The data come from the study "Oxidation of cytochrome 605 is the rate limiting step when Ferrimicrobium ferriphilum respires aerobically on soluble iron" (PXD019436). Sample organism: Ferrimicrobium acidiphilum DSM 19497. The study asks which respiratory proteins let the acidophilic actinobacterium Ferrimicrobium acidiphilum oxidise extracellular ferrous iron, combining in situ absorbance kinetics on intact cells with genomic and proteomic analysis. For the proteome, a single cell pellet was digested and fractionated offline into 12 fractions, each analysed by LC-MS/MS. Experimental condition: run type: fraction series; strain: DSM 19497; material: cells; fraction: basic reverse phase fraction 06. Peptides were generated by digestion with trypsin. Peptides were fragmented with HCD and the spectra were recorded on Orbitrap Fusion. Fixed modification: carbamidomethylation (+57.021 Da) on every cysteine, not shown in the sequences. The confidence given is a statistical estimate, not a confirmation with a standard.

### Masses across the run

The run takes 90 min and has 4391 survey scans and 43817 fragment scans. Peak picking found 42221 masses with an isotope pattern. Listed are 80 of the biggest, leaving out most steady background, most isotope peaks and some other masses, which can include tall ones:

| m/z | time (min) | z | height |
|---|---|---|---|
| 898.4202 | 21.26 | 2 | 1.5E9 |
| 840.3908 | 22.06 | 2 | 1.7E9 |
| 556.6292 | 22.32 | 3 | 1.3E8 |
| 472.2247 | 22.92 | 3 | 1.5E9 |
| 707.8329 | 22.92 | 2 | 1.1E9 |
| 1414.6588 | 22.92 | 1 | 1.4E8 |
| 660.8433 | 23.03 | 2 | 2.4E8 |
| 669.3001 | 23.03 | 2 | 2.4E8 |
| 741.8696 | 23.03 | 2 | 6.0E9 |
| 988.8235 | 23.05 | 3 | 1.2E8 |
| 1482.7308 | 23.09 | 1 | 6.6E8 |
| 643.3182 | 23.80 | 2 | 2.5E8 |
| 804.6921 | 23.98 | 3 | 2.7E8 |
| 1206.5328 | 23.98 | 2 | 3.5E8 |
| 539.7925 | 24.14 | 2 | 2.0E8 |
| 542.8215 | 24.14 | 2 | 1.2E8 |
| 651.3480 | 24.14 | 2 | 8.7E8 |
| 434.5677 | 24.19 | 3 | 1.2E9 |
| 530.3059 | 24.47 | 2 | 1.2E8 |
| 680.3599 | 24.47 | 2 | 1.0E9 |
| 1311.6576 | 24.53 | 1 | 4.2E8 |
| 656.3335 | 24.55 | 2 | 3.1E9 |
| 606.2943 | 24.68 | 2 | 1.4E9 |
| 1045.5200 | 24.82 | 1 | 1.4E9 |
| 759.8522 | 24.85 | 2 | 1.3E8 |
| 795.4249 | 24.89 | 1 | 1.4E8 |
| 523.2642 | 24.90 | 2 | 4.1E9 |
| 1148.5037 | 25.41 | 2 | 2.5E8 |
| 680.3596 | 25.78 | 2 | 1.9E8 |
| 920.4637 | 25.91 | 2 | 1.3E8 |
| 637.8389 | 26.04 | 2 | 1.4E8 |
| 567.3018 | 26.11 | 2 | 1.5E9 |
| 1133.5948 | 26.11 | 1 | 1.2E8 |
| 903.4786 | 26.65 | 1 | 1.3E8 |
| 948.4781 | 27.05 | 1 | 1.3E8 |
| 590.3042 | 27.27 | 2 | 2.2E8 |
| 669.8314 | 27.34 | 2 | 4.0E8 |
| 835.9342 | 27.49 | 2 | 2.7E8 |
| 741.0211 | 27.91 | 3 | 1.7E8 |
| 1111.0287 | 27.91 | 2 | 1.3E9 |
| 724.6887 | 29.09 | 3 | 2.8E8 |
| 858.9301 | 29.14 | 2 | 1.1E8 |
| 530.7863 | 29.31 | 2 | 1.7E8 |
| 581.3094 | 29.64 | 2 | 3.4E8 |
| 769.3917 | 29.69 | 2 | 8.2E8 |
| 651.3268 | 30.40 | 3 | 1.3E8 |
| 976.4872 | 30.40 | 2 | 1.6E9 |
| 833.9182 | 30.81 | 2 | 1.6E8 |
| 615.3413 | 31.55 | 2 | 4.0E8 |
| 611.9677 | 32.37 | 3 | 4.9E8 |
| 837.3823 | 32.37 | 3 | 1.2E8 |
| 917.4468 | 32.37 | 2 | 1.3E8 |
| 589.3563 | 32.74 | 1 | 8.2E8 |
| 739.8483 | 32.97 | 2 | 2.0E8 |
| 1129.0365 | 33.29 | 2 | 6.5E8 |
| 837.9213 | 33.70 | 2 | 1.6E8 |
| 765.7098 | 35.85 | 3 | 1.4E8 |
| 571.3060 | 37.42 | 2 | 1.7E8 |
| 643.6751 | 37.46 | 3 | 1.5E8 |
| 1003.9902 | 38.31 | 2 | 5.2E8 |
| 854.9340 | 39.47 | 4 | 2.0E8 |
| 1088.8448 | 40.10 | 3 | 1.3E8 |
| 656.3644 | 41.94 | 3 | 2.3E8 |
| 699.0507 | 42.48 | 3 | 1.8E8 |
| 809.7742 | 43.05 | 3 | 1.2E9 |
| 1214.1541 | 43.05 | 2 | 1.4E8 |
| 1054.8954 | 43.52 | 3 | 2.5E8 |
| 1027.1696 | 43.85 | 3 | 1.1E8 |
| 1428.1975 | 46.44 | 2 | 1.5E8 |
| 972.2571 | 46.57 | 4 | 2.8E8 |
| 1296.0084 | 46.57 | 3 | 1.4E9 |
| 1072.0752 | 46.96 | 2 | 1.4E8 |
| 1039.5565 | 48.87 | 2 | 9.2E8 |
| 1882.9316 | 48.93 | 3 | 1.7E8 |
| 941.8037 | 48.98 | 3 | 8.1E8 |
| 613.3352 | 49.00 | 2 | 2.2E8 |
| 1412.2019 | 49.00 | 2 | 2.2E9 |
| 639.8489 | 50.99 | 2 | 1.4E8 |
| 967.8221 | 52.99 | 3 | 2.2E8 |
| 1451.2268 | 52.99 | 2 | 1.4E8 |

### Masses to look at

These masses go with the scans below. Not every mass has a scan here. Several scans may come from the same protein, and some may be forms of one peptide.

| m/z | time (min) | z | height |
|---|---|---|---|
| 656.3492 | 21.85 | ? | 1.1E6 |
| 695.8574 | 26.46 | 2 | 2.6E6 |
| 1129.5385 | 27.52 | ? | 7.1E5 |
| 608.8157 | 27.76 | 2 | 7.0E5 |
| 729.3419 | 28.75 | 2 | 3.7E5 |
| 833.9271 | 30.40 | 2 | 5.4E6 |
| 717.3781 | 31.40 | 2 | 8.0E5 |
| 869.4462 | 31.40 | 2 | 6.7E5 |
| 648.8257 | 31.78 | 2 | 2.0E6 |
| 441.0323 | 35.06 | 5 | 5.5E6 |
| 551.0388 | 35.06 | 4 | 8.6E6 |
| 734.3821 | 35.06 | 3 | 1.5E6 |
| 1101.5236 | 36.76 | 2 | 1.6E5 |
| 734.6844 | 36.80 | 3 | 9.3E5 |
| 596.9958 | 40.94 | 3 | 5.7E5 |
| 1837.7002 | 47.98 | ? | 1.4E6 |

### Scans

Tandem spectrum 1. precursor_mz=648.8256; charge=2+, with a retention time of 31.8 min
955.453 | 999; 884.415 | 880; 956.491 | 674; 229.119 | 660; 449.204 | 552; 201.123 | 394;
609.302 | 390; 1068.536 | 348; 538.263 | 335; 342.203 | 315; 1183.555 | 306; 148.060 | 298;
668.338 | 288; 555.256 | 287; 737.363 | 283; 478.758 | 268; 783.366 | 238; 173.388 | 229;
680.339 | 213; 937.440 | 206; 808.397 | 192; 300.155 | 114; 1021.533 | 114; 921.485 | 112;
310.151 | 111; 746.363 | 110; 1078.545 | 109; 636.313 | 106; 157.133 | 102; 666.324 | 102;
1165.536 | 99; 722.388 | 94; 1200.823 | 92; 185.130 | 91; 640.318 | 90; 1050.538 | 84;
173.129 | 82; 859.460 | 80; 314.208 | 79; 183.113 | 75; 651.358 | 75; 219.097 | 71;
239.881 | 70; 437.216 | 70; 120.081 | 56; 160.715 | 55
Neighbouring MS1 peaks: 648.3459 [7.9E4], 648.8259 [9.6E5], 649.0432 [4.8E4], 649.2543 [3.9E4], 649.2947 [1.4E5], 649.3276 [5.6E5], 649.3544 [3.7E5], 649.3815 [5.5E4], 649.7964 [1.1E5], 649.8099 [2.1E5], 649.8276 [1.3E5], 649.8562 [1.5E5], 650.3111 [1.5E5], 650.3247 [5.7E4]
Call: LDIATDLHAAGAE [near certain, 99%]
Fragment ions:
- 955.453: y10
- 884.415: y9
- 229.119: b2
- 201.123: a2
- 1068.536: y11
- 342.203: b3
- 1183.555: y12
- 148.060: y1
- 668.338: y7
- 555.256: y6
- 783.366: y8
- 937.440: y10-H2O
- 300.155: int. DIA
- 1021.533: b10
- 1078.545: b11
- 157.133: int. IA-CO
- 1165.536: y12-H2O
- 185.130: int. IA
- 640.318: precursor-NH3^2
- 1050.538: y11-H2O
- 314.208: a3
- 219.097: y2
- 437.216: int. DLHA

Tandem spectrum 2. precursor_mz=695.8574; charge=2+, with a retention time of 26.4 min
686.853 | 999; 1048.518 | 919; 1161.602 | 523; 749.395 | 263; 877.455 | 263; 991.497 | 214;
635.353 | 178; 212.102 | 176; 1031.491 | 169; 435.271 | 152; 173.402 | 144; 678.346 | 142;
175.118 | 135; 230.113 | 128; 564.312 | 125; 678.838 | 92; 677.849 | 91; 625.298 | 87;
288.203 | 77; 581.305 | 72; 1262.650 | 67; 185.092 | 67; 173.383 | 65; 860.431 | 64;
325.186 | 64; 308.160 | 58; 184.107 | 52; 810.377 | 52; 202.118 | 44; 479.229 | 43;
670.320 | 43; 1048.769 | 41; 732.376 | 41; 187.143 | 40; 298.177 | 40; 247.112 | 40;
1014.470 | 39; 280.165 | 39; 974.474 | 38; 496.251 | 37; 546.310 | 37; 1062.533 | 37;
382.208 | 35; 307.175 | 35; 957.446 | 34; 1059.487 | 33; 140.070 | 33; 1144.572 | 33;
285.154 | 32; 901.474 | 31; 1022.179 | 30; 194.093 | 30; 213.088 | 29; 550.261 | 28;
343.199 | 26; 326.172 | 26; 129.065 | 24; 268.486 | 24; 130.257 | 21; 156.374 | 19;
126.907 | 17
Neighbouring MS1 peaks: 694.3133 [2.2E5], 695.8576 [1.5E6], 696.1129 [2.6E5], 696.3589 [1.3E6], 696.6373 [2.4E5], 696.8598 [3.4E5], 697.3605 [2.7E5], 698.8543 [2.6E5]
Call: QTIGNQNAEFIR [near certain, 99%]
Fragment ions:
- 686.853: precursor-H2O^2
- 1048.518: y9
- 1161.602: y10
- 749.395: y6
- 877.455: y7
- 991.497: y8
- 635.353: y5
- 212.102: b2-H2O
- 1031.491: y9-NH3
- 435.271: y3
- 175.118: y1
- 230.113: b2
- 564.312: y4
- 625.298: b6-NH3
- 288.203: y2
- 581.305: y10^2
- 1262.650: y11
- 860.431: y7-NH3
- 325.186: b3-H2O
- 810.377: b8-NH3
- 202.118: a2
- 974.474: y8-NH3
- 496.251: y8^2
- 382.208: b4-H2O
- 1144.572: y10-NH3
- 285.154: int. IGN
- 213.088: b2-NH3
- 343.199: b3
- 326.172: b3-NH3

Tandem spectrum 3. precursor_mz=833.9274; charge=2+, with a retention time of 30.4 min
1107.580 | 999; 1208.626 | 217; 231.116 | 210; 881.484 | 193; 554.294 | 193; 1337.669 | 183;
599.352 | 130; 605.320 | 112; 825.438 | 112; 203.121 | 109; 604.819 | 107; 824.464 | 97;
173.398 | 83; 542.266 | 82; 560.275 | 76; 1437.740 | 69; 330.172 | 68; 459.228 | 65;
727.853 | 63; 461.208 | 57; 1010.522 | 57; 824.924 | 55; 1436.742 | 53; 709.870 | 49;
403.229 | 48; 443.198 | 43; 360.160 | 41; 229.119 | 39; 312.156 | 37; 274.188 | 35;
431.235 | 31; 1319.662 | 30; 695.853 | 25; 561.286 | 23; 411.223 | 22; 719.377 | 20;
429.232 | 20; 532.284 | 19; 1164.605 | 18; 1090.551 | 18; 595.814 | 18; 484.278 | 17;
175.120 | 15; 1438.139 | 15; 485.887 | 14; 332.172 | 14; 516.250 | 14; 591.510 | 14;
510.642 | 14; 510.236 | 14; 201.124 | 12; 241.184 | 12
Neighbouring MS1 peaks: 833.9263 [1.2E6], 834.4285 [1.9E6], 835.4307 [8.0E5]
Call: VMVETPEGPQPVEVR [near certain, 99%]
Fragment ions:
- 1107.580: y10
- 1208.626: y11
- 231.116: b2
- 881.484: y8
- 554.294: y10^2
- 1337.669: y12
- 599.352: y5
- 605.320: y11^2 iso1
- 203.121: a2
- 604.819: y11^2
- 824.464: y7
- 542.266: b5-H2O
- 560.275: b5
- 1437.740: y13 iso1
- 459.228: b4
- 461.208: int. MVET
- 1010.522: y9
- 824.924: precursor-H2O^2
- 1436.742: y13
- 709.870: y13-H2O^2
- 403.229: y3
- 360.160: int. MVE
- 229.119: int. VE
- 274.188: y2
- 431.235: a4
- 1319.662: y12-H2O
- 532.284: a5
- 1090.551: y10-NH3
- 595.814: y11-H2O^2
- 175.120: y1
- 201.124: int. VE-CO

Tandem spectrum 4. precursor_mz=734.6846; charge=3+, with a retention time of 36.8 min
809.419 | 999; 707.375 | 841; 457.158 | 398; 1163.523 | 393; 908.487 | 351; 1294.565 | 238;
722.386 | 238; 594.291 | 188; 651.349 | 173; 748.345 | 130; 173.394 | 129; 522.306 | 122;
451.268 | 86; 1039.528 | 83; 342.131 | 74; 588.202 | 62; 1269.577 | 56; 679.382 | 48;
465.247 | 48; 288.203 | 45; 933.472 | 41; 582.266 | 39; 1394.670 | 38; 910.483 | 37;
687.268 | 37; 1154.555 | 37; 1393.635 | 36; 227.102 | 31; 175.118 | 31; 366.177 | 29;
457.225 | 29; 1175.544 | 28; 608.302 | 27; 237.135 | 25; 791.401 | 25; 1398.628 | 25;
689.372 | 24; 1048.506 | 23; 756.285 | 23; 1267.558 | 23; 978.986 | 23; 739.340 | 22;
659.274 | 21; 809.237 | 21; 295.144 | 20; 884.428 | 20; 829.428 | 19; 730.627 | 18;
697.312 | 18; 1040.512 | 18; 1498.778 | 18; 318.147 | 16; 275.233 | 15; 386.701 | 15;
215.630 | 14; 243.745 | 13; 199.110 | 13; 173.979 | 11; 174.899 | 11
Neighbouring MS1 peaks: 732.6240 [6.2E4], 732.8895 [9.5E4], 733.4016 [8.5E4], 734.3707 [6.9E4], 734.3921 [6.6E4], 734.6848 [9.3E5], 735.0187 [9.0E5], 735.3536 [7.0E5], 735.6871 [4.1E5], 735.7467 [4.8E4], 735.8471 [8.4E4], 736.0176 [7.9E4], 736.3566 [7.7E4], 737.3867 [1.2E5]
Call: HVEVEIPEDDMVSAEAYLR [near certain, 99%]
Fragment ions:
- 809.419: y7
- 707.375: b6
- 457.158: int. PEDD
- 1163.523: b10
- 908.487: y8
- 1294.565: b11
- 722.386: y6
- 594.291: b5
- 651.349: y5
- 748.345: y13^2
- 522.306: y4
- 451.268: y3
- 1039.528: y9
- 342.131: int. PED
- 588.202: int. PEDDM
- 1269.577: y11
- 679.382: a6
- 465.247: b4
- 288.203: y2
- 933.472: b8
- 582.266: b10^2
- 687.268: int. PEDDMV
- 1154.555: y10
- 1393.635: b12
- 227.102: int. PE
- 175.118: y1
- 366.177: b3
- 237.135: b2
- 791.401: y7-H2O
- 1398.628: y12
- 1048.506: b9
- 739.340: y13-H2O^2
- 318.147: int. MVS
- 199.110: int. PE-CO

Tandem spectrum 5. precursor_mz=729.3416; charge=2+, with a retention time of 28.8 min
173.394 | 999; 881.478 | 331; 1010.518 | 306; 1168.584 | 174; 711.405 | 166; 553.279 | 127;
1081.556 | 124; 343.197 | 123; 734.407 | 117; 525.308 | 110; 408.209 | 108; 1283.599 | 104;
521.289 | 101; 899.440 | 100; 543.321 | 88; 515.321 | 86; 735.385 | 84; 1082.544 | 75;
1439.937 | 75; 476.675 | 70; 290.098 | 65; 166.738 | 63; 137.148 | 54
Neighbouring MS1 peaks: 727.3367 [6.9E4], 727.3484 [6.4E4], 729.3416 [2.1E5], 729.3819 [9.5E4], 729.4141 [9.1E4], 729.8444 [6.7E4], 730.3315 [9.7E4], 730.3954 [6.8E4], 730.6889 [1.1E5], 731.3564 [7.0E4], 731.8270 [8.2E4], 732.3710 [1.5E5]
Call: SSDSAEFNVLSSSK [near certain, 99%]
Fragment ions:
- 881.478: y8
- 1010.518: y9
- 1168.584: y11
- 1081.556: y10
- 734.407: y7
- 408.209: y4
- 1283.599: y12
- 521.289: y5
- 290.098: b3

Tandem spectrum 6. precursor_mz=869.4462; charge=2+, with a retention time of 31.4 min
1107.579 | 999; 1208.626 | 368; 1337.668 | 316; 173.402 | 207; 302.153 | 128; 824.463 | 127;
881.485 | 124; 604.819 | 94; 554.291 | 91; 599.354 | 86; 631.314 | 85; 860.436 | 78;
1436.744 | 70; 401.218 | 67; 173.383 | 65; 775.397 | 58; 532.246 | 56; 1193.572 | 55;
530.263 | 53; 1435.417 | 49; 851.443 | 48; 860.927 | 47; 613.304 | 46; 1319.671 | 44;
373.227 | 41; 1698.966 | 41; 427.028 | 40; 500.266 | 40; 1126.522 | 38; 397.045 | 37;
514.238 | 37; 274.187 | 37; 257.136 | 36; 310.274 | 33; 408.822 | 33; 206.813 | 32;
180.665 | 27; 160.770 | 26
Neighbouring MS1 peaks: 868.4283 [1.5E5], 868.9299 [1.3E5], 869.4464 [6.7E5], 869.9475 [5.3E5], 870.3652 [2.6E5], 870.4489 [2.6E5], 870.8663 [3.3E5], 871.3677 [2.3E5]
Relative to scan 3, this peptide measures about 71.04 Da heavier. Recurring here: scan 3's y7, y8, y10, y10^2, y11, y11^2, y12 and y13. Moved by the same mass: that scan's b2 to 302.153 (b3 here), b4 to 530.263 (b5 here), b5 to 631.314 (b6 here).
Call: AVMVETPEGPQPVEVR [near certain, 99%]
Fragment ions:
- 1107.579: y10
- 1208.626: y11
- 1337.668: y12
- 302.153: b3
- 824.463: y7
- 881.485: y8
- 604.819: y11^2
- 554.291: y10^2
- 599.354: y5
- 631.314: b6
- 860.436: precursor-H2O^2
- 1436.744: y13
- 401.218: b4
- 530.263: b5
- 860.927: precursor-NH3^2
- 613.304: b6-H2O
- 1319.671: y12-H2O
- 373.227: a4
- 274.187: y2

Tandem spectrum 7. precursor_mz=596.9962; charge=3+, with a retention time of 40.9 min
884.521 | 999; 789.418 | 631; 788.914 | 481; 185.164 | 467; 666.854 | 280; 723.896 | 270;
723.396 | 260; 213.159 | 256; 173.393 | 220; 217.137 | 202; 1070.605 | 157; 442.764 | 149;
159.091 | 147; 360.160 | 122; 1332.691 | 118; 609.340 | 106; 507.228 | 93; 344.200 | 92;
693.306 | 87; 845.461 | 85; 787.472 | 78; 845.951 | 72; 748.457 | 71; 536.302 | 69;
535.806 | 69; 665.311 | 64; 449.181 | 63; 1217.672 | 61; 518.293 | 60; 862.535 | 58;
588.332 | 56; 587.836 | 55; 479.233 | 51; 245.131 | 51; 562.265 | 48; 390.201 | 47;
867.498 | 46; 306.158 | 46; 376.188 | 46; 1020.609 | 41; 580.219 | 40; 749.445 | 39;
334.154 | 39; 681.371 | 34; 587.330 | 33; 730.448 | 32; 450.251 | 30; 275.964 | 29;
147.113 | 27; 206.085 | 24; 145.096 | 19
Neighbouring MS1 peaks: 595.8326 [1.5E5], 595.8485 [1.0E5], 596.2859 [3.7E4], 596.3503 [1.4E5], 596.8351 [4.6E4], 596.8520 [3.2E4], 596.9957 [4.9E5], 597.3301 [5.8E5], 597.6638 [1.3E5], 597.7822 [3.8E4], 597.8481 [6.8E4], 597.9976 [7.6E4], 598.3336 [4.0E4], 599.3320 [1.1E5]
Call: VIMIDFWPGVIKNEK [near certain, 99%]
Fragment ions:
- 884.521: y8
- 789.418: y13^2 iso1
- 788.914: y13^2
- 185.164: a2
- 666.854: y11^2
- 723.896: y12^2 iso1
- 723.396: y12^2
- 213.159: b2
- 217.137: int. IM-CO
- 1070.605: y9
- 442.764: y8^2
- 159.091: imm. W
- 360.160: int. MID
- 1332.691: y11
- 609.340: y10^2
- 507.228: int. MIDF
- 344.200: b3
- 845.461: y14^2
- 787.472: y7
- 536.302: y9^2 iso1
- 535.806: y9^2
- 449.181: int. DFW
- 1217.672: y10
- 518.293: y4
- 245.131: int. IM
- 562.265: int. IDFW
- 390.201: y3
- 867.498: y8-NH3
- 306.158: int. FW-CO
- 376.188: int. IDF
- 334.154: int. FW
- 730.448: y6
- 147.113: y1

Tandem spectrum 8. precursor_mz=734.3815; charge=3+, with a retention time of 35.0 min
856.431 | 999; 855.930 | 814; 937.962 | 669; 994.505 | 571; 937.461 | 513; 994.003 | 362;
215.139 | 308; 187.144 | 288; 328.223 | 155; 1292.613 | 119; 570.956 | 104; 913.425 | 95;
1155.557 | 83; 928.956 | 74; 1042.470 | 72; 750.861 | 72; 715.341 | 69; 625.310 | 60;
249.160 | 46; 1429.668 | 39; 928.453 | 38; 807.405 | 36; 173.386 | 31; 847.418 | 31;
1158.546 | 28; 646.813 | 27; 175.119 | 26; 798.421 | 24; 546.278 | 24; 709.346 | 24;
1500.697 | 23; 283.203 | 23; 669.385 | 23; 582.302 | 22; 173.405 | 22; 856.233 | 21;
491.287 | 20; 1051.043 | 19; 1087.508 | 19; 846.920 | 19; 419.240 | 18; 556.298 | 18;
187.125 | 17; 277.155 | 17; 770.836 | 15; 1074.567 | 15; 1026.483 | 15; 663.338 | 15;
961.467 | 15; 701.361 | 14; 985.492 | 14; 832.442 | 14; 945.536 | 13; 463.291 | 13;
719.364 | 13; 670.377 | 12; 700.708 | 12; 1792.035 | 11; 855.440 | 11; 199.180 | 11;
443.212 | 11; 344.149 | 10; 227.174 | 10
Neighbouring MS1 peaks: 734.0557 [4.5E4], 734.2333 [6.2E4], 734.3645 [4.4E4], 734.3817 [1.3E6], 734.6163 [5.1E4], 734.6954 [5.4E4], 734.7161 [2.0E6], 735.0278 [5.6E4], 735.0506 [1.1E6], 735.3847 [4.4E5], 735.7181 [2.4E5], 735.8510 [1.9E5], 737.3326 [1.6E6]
Call: TLIYPIAHHLEGFYSFHR [near certain, 99%]
Fragment ions:
- 856.431: y14^2 iso1
- 855.930: y14^2
- 937.962: y15^2 iso1
- 994.505: y16^2 iso1
- 937.461: y15^2
- 994.003: y16^2
- 215.139: b2
- 187.144: a2
- 328.223: b3
- 1292.613: y10
- 913.425: y7
- 1155.557: y9
- 928.956: y15-NH3^2
- 1042.470: y8
- 750.861: y12^2
- 715.341: y11^2
- 625.310: y15^3
- 249.160: int. IY-CO
- 1429.668: y11
- 928.453: y15-H2O^2
- 807.405: y13^2
- 847.418: y14-NH3^2
- 646.813: y10^2
- 175.119: y1
- 546.278: y4
- 709.346: y5
- 1500.697: y12
- 669.385: int. PIAHHL
- 491.287: b4
- 846.920: y14-H2O^2
- 419.240: int. PIAH
- 556.298: int. PIAHH
- 277.155: int. IY
- 985.492: y16-NH3^2
- 463.291: a4
- 199.180: int. LI-CO
- 227.174: int. LI

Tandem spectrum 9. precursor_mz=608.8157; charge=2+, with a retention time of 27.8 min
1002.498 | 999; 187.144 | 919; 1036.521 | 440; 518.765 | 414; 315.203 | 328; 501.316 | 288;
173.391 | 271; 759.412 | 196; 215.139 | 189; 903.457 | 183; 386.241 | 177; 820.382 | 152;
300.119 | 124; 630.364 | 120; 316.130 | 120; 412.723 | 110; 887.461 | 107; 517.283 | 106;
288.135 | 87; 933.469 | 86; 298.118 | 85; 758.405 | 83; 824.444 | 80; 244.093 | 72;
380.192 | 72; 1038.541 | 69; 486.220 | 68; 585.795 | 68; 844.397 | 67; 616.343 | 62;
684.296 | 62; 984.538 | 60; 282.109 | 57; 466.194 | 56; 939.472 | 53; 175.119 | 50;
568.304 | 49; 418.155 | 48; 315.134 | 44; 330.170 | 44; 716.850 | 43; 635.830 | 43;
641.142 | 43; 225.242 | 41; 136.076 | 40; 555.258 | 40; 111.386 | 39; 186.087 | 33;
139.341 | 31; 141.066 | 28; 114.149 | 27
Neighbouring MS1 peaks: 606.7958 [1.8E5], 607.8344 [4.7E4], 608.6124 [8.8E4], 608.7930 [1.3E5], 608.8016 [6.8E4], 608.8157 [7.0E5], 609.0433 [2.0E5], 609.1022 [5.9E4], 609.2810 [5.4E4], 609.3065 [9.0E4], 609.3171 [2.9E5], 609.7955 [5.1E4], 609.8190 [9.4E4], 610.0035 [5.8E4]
Call: TIDQELMAPAK [near certain, 99%]
Fragment ions:
- 1002.498: y9
- 187.144: a2
- 315.203: y3
- 759.412: y7
- 215.139: b2
- 386.241: y4
- 630.364: y6
- 887.461: y8
- 517.283: y5
- 244.093: int. DQ
- 486.220: int. IDQE
- 330.170: b3

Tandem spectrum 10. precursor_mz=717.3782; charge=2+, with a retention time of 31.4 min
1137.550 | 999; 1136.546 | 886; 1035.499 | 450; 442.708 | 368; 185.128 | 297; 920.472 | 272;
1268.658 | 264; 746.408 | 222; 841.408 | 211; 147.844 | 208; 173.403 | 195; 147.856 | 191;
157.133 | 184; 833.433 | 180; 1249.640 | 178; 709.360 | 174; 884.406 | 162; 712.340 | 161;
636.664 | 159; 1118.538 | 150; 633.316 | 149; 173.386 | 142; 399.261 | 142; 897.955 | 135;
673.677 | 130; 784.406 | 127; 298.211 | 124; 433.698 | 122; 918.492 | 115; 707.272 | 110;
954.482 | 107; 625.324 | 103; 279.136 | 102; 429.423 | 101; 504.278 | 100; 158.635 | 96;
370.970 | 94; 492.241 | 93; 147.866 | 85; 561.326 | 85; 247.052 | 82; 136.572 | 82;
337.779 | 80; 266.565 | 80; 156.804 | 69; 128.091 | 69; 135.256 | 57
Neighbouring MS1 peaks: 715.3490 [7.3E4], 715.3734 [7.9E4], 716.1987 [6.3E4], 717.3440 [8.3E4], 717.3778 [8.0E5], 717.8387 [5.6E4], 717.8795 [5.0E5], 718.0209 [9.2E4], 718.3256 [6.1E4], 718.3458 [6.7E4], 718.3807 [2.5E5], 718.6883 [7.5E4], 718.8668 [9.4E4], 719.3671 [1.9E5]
Call: ALITDSSLEETVR [near certain, 99%]
Fragment ions:
- 1137.550: y10 iso1
- 1136.546: y10
- 1035.499: y9
- 185.128: b2
- 920.472: y8
- 746.408: y6
- 157.133: a2
- 833.433: y7
- 1249.640: y11
- 1118.538: y10-H2O
- 633.316: y5
- 399.261: b4
- 298.211: b3
- 625.324: y11^2
- 504.278: y4

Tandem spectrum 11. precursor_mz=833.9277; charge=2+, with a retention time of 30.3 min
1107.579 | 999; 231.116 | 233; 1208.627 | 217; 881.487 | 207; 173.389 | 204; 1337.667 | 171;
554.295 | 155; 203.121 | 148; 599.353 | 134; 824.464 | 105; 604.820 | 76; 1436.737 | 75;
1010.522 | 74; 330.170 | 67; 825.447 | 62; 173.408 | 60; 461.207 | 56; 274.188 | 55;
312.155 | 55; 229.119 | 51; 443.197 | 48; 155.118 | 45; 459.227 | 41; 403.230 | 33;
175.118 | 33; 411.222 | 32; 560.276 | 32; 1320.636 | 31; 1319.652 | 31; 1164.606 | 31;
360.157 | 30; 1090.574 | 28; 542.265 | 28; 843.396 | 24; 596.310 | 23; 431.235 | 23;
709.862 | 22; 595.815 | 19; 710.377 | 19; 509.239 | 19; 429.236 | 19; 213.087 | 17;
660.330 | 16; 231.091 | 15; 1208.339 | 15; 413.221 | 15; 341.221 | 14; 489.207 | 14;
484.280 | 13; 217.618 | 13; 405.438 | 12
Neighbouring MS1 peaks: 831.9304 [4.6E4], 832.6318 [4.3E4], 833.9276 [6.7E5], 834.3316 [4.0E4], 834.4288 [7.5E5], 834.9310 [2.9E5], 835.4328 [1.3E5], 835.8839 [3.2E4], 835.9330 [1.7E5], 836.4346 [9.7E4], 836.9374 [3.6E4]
The same precursor as scan 3 and at about the same time. Recurring here: that scan's y8, y9, y10, y10^2, y11, y11^2, y12 and y13.
Call: VMVETPEGPQPVEVR [near certain, 99%]
Fragment ions:
- 1107.579: y10
- 231.116: b2
- 1208.627: y11
- 881.487: y8
- 1337.667: y12
- 554.295: y10^2
- 203.121: a2
- 599.353: y5
- 824.464: y7
- 604.820: y11^2
- 1436.737: y13
- 1010.522: y9
- 461.207: int. MVET
- 274.188: y2
- 229.119: int. VE
- 459.227: b4
- 403.230: y3
- 175.118: y1
- 560.276: b5
- 1320.636: y12-NH3
- 1319.652: y12-H2O
- 360.157: int. MVE
- 542.265: b5-H2O
- 843.396: b8
- 596.310: y11-NH3^2
- 431.235: a4
- 709.862: y13-H2O^2
- 595.815: y11-H2O^2
- 710.377: y6-NH3
- 509.239: int. PEGPQ
- 660.330: y12-H2O^2

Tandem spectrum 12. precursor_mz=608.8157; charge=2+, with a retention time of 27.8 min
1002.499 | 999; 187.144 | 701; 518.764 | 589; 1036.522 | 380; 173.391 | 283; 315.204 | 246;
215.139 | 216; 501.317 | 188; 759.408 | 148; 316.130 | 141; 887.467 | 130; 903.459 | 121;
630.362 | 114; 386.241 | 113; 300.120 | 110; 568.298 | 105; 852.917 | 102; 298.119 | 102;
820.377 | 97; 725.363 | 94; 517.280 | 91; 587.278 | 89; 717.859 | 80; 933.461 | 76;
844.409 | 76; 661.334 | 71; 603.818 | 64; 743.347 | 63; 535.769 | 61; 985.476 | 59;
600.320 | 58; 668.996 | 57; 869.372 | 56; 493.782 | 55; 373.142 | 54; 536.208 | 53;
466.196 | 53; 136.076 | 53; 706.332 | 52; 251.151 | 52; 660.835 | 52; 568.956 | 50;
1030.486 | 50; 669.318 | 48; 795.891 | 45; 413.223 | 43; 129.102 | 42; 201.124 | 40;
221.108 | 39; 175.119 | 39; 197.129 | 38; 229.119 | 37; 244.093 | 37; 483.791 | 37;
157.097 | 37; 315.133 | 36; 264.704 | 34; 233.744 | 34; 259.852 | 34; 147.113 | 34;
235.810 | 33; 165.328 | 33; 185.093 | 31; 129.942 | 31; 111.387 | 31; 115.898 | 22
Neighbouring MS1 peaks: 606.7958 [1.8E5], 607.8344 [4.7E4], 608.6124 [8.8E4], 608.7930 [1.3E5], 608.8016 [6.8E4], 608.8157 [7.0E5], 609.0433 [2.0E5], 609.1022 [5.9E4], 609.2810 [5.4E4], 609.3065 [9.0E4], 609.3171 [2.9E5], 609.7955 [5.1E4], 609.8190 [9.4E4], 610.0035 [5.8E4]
The same precursor as scan 9 and at about the same time. Shared peaks include that scan's b2, y3, y4, y5, y6, y7, y8 and y9.
Call: TIDQELMAPAK [near certain, 99%]
Fragment ions:
- 1002.499: y9
- 187.144: a2
- 315.204: y3
- 215.139: b2
- 759.408: y7
- 887.467: y8
- 630.362: y6
- 386.241: y4
- 517.280: y5
- 985.476: y9-NH3
- 413.223: int. LMAP
- 129.102: y1-H2O
- 201.124: y2-NH3
- 197.129: b2-H2O
- 229.119: int. ID
- 244.093: int. DQ
- 147.113: y1

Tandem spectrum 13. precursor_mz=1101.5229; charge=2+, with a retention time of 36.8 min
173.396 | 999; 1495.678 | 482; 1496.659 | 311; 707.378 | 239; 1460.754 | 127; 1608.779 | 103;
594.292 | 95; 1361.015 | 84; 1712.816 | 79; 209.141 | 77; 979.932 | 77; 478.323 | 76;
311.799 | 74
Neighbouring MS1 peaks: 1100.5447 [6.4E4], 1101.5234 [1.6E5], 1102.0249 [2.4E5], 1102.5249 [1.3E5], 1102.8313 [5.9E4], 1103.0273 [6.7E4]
Call: HVEVEIPEDDMVSAEAYLR [toss-up, 60%]
Fragment ions:
- 1495.678: y13
- 707.378: b6
- 1608.779: y14
- 594.292: b5
- 209.141: a2

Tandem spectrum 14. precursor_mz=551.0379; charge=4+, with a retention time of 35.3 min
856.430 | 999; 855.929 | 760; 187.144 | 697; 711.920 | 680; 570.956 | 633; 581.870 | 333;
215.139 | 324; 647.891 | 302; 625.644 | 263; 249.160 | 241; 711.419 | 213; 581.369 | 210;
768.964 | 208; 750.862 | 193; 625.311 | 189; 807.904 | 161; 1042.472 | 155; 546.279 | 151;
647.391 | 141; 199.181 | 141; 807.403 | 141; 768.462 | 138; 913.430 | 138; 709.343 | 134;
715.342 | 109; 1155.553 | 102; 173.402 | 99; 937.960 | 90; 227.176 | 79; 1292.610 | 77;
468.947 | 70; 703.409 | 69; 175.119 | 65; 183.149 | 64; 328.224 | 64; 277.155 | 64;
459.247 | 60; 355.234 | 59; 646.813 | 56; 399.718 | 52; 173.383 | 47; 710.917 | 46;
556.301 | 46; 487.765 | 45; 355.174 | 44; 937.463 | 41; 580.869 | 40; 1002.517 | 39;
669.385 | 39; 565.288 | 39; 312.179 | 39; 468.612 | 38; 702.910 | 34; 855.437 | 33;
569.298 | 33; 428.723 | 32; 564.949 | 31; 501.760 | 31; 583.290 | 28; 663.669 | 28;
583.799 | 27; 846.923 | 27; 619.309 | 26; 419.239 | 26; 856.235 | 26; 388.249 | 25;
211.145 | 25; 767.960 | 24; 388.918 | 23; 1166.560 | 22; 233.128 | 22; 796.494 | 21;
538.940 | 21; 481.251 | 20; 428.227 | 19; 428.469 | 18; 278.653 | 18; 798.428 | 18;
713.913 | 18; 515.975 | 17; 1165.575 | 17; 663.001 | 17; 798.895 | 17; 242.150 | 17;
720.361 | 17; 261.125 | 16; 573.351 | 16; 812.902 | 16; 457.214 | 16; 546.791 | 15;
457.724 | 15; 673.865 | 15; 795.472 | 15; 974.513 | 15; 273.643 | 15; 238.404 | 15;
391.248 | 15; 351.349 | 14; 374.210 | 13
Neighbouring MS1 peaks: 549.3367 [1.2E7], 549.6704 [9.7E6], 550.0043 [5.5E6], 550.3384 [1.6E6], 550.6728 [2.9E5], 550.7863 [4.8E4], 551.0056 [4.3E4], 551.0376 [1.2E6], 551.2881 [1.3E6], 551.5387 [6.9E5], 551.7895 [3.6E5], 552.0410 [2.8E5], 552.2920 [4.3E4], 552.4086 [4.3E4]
The same neutral mass as scan 8, at another charge and at about the same time. The peaks in common include that scan's y10, y10^2, y11^2, y12^2, y13^2, y14^2, y15^2 and y15^3.
Call: TLIYPIAHHLEGFYSFHR [near certain, 99%]
Fragment ions:
- 856.430: y14^2 iso1
- 855.929: y14^2
- 187.144: a2
- 570.956: y14^3
- 215.139: b2
- 625.644: y15^3 iso1
- 249.160: int. IY-CO
- 750.862: y12^2
- 625.311: y15^3
- 807.904: y13^2 iso1
- 1042.472: y8
- 546.279: y4
- 199.181: int. LI-CO
- 807.403: y13^2
- 913.430: y7
- 709.343: y5
- 715.342: y11^2
- 1155.553: y9
- 937.960: y15^2 iso1
- 227.176: int. LI
- 1292.610: y10
- 175.119: y1
- 183.149: int. PI-CO
- 328.224: b3
- 277.155: int. IY
- 459.247: y3
- 646.813: y10^2
- 556.301: int. PIAHH
- 355.174: y5^2
- 937.463: y15^2
- 669.385: int. PIAHHL
- 312.179: y2
- 846.923: y14-H2O^2
- 419.239: int. PIAH
- 211.145: int. PI
- 233.128: int. YP-CO
- 663.001: y16^3
- 798.895: y13-NH3^2
- 261.125: int. YP
- 457.214: y7^2
- 273.643: y4^2
- 374.210: int. IYP

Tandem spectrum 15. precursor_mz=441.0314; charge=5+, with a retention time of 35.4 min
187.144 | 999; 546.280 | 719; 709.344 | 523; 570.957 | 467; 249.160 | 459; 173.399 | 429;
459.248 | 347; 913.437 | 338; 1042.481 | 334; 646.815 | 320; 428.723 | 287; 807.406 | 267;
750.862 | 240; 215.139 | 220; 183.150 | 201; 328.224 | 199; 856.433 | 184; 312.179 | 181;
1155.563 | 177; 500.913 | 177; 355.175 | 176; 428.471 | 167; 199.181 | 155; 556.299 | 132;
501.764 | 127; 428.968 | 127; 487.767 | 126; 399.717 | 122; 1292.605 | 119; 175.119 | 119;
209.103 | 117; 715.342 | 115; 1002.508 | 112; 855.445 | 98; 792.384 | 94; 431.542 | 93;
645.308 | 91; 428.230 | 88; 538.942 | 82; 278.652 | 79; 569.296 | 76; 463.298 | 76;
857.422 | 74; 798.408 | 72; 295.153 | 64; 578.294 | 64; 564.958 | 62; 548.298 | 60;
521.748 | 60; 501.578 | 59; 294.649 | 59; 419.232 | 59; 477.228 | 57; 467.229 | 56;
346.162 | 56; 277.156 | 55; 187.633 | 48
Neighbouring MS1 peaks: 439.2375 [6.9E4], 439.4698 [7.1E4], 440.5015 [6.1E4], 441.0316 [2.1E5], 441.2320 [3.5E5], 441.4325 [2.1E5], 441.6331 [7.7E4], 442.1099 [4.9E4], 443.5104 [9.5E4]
The same neutral mass as scan 14, in a different charge state and at about the same time. The peaks in common include scan 14's y7, y8, y9, y10^2, y11^2, y12^2, y13^2 and y14^3.
Call: TLIYPIAHHLEGFYSFHR [near certain, 99%]
Fragment ions:
- 187.144: a2
- 546.280: y4
- 709.344: y5
- 570.957: y14^3
- 249.160: int. IY-CO
- 459.248: y3
- 913.437: y7
- 1042.481: y8
- 646.815: y10^2
- 807.406: y13^2
- 750.862: y12^2
- 215.139: b2
- 328.224: b3
- 312.179: y2
- 1155.563: y9
- 500.913: y12^3
- 355.175: y5^2
- 556.299: int. PIAHH
- 175.119: y1
- 209.103: int. AH
- 715.342: y11^2
- 431.542: y10^3
- 798.408: y13-H2O^2
- 295.153: y2-NH3
- 521.748: y8^2
- 477.228: y11^3
- 346.162: int. AHH
- 277.156: int. IY

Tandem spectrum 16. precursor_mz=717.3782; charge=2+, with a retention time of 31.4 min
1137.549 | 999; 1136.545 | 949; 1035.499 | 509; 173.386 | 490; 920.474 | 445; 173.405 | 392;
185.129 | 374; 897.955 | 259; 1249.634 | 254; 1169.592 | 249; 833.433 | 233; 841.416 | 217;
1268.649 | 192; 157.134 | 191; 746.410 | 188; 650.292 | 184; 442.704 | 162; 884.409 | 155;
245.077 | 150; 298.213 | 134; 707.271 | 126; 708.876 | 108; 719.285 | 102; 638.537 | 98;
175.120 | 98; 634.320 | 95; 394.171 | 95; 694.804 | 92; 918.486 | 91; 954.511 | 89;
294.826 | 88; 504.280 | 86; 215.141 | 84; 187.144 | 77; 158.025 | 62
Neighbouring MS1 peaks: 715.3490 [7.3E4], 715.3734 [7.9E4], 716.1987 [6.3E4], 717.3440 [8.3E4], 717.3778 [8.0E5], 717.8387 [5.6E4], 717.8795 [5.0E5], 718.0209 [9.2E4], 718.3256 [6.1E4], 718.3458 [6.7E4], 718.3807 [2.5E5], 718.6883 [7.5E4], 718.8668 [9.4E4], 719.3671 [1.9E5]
Same precursor as scan 10 and at about the same time. The peaks in common include that scan's b3, y4, y6, y7, y8, y9, y10 and y11.
Call: ALITDSSLEETVR [near certain, 99%]
Fragment ions:
- 1137.549: y10 iso1
- 1136.545: y10
- 1035.499: y9
- 920.474: y8
- 185.129: b2
- 1249.634: y11
- 833.433: y7
- 157.134: a2
- 746.410: y6
- 298.213: b3
- 708.876: precursor-NH3^2
- 175.120: y1
- 504.280: y4
- 215.141: int. IT
- 187.144: int. IT-CO

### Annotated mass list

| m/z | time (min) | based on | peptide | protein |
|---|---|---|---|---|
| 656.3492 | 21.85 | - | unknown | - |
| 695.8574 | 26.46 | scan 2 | QTIGNQNAEFIR | hsdR |
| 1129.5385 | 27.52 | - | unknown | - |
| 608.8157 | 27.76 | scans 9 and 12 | TIDQELMAPAK | hsdR |
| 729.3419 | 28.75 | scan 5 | SSDSAEFNVLSSSK | appA1 |
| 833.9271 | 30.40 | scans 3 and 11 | VMVETPEGPQPVEVR | Uncharacterized protein (A0A0D8FYK0) |
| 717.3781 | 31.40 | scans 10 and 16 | ALITDSSLEETVR | rpsF |
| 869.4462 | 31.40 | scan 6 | AVMVETPEGPQPVEVR | Uncharacterized protein (A0A0D8FYK0) |
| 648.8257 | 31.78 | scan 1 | LDIATDLHAAGAE | RsiG-like domain-containing protein (A0A0D8FWW6) |
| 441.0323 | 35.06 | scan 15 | TLIYPIAHHLEGFYSFHR | rpsF |
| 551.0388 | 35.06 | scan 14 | TLIYPIAHHLEGFYSFHR | rpsF |
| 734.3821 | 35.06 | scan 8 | TLIYPIAHHLEGFYSFHR | rpsF |
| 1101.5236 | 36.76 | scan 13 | HVEVEIPEDDMVSAEAYLR (uncertain) | RsiG-like domain-containing protein (A0A0D8FWW6), if the peptide is right |
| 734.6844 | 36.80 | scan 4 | HVEVEIPEDDMVSAEAYLR | RsiG-like domain-containing protein (A0A0D8FWW6) |
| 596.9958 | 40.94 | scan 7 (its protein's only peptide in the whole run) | VIMIDFWPGVIKNEK | Succinate dehydrogenase cytochrome b556 large membrane subunit (A0A0D8FQS3) (rests on one peptide) |
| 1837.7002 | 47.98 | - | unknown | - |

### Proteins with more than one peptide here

- Scans 1 and 4: 2 peptides of RsiG-like domain-containing protein (FEAC_04050, A0A0D8FWW6). These scans cover residues 61-73 and 92-110 of its 173 residues. Scan 13 may belong here too.
- Scans 2, 9 and 12: 2 peptides of Type I restriction enzyme endonuclease subunit (hsdR, A0A0D8FU28). These scans cover residues 164-175 and 461-471 of its 1028 residues.
- Scans 3, 6 and 11: 2 peptides of Uncharacterized protein (FEAC_01460, A0A0D8FYK0). These scans cover residues 39-54 of its 134 residues.
- Scans 8, 10, 14, 15 and 16: 2 peptides of Small ribosomal subunit protein bS6 (rpsF, A0A0D8FV68). These scans cover residues 17-29 and 57-74 of its 121 residues.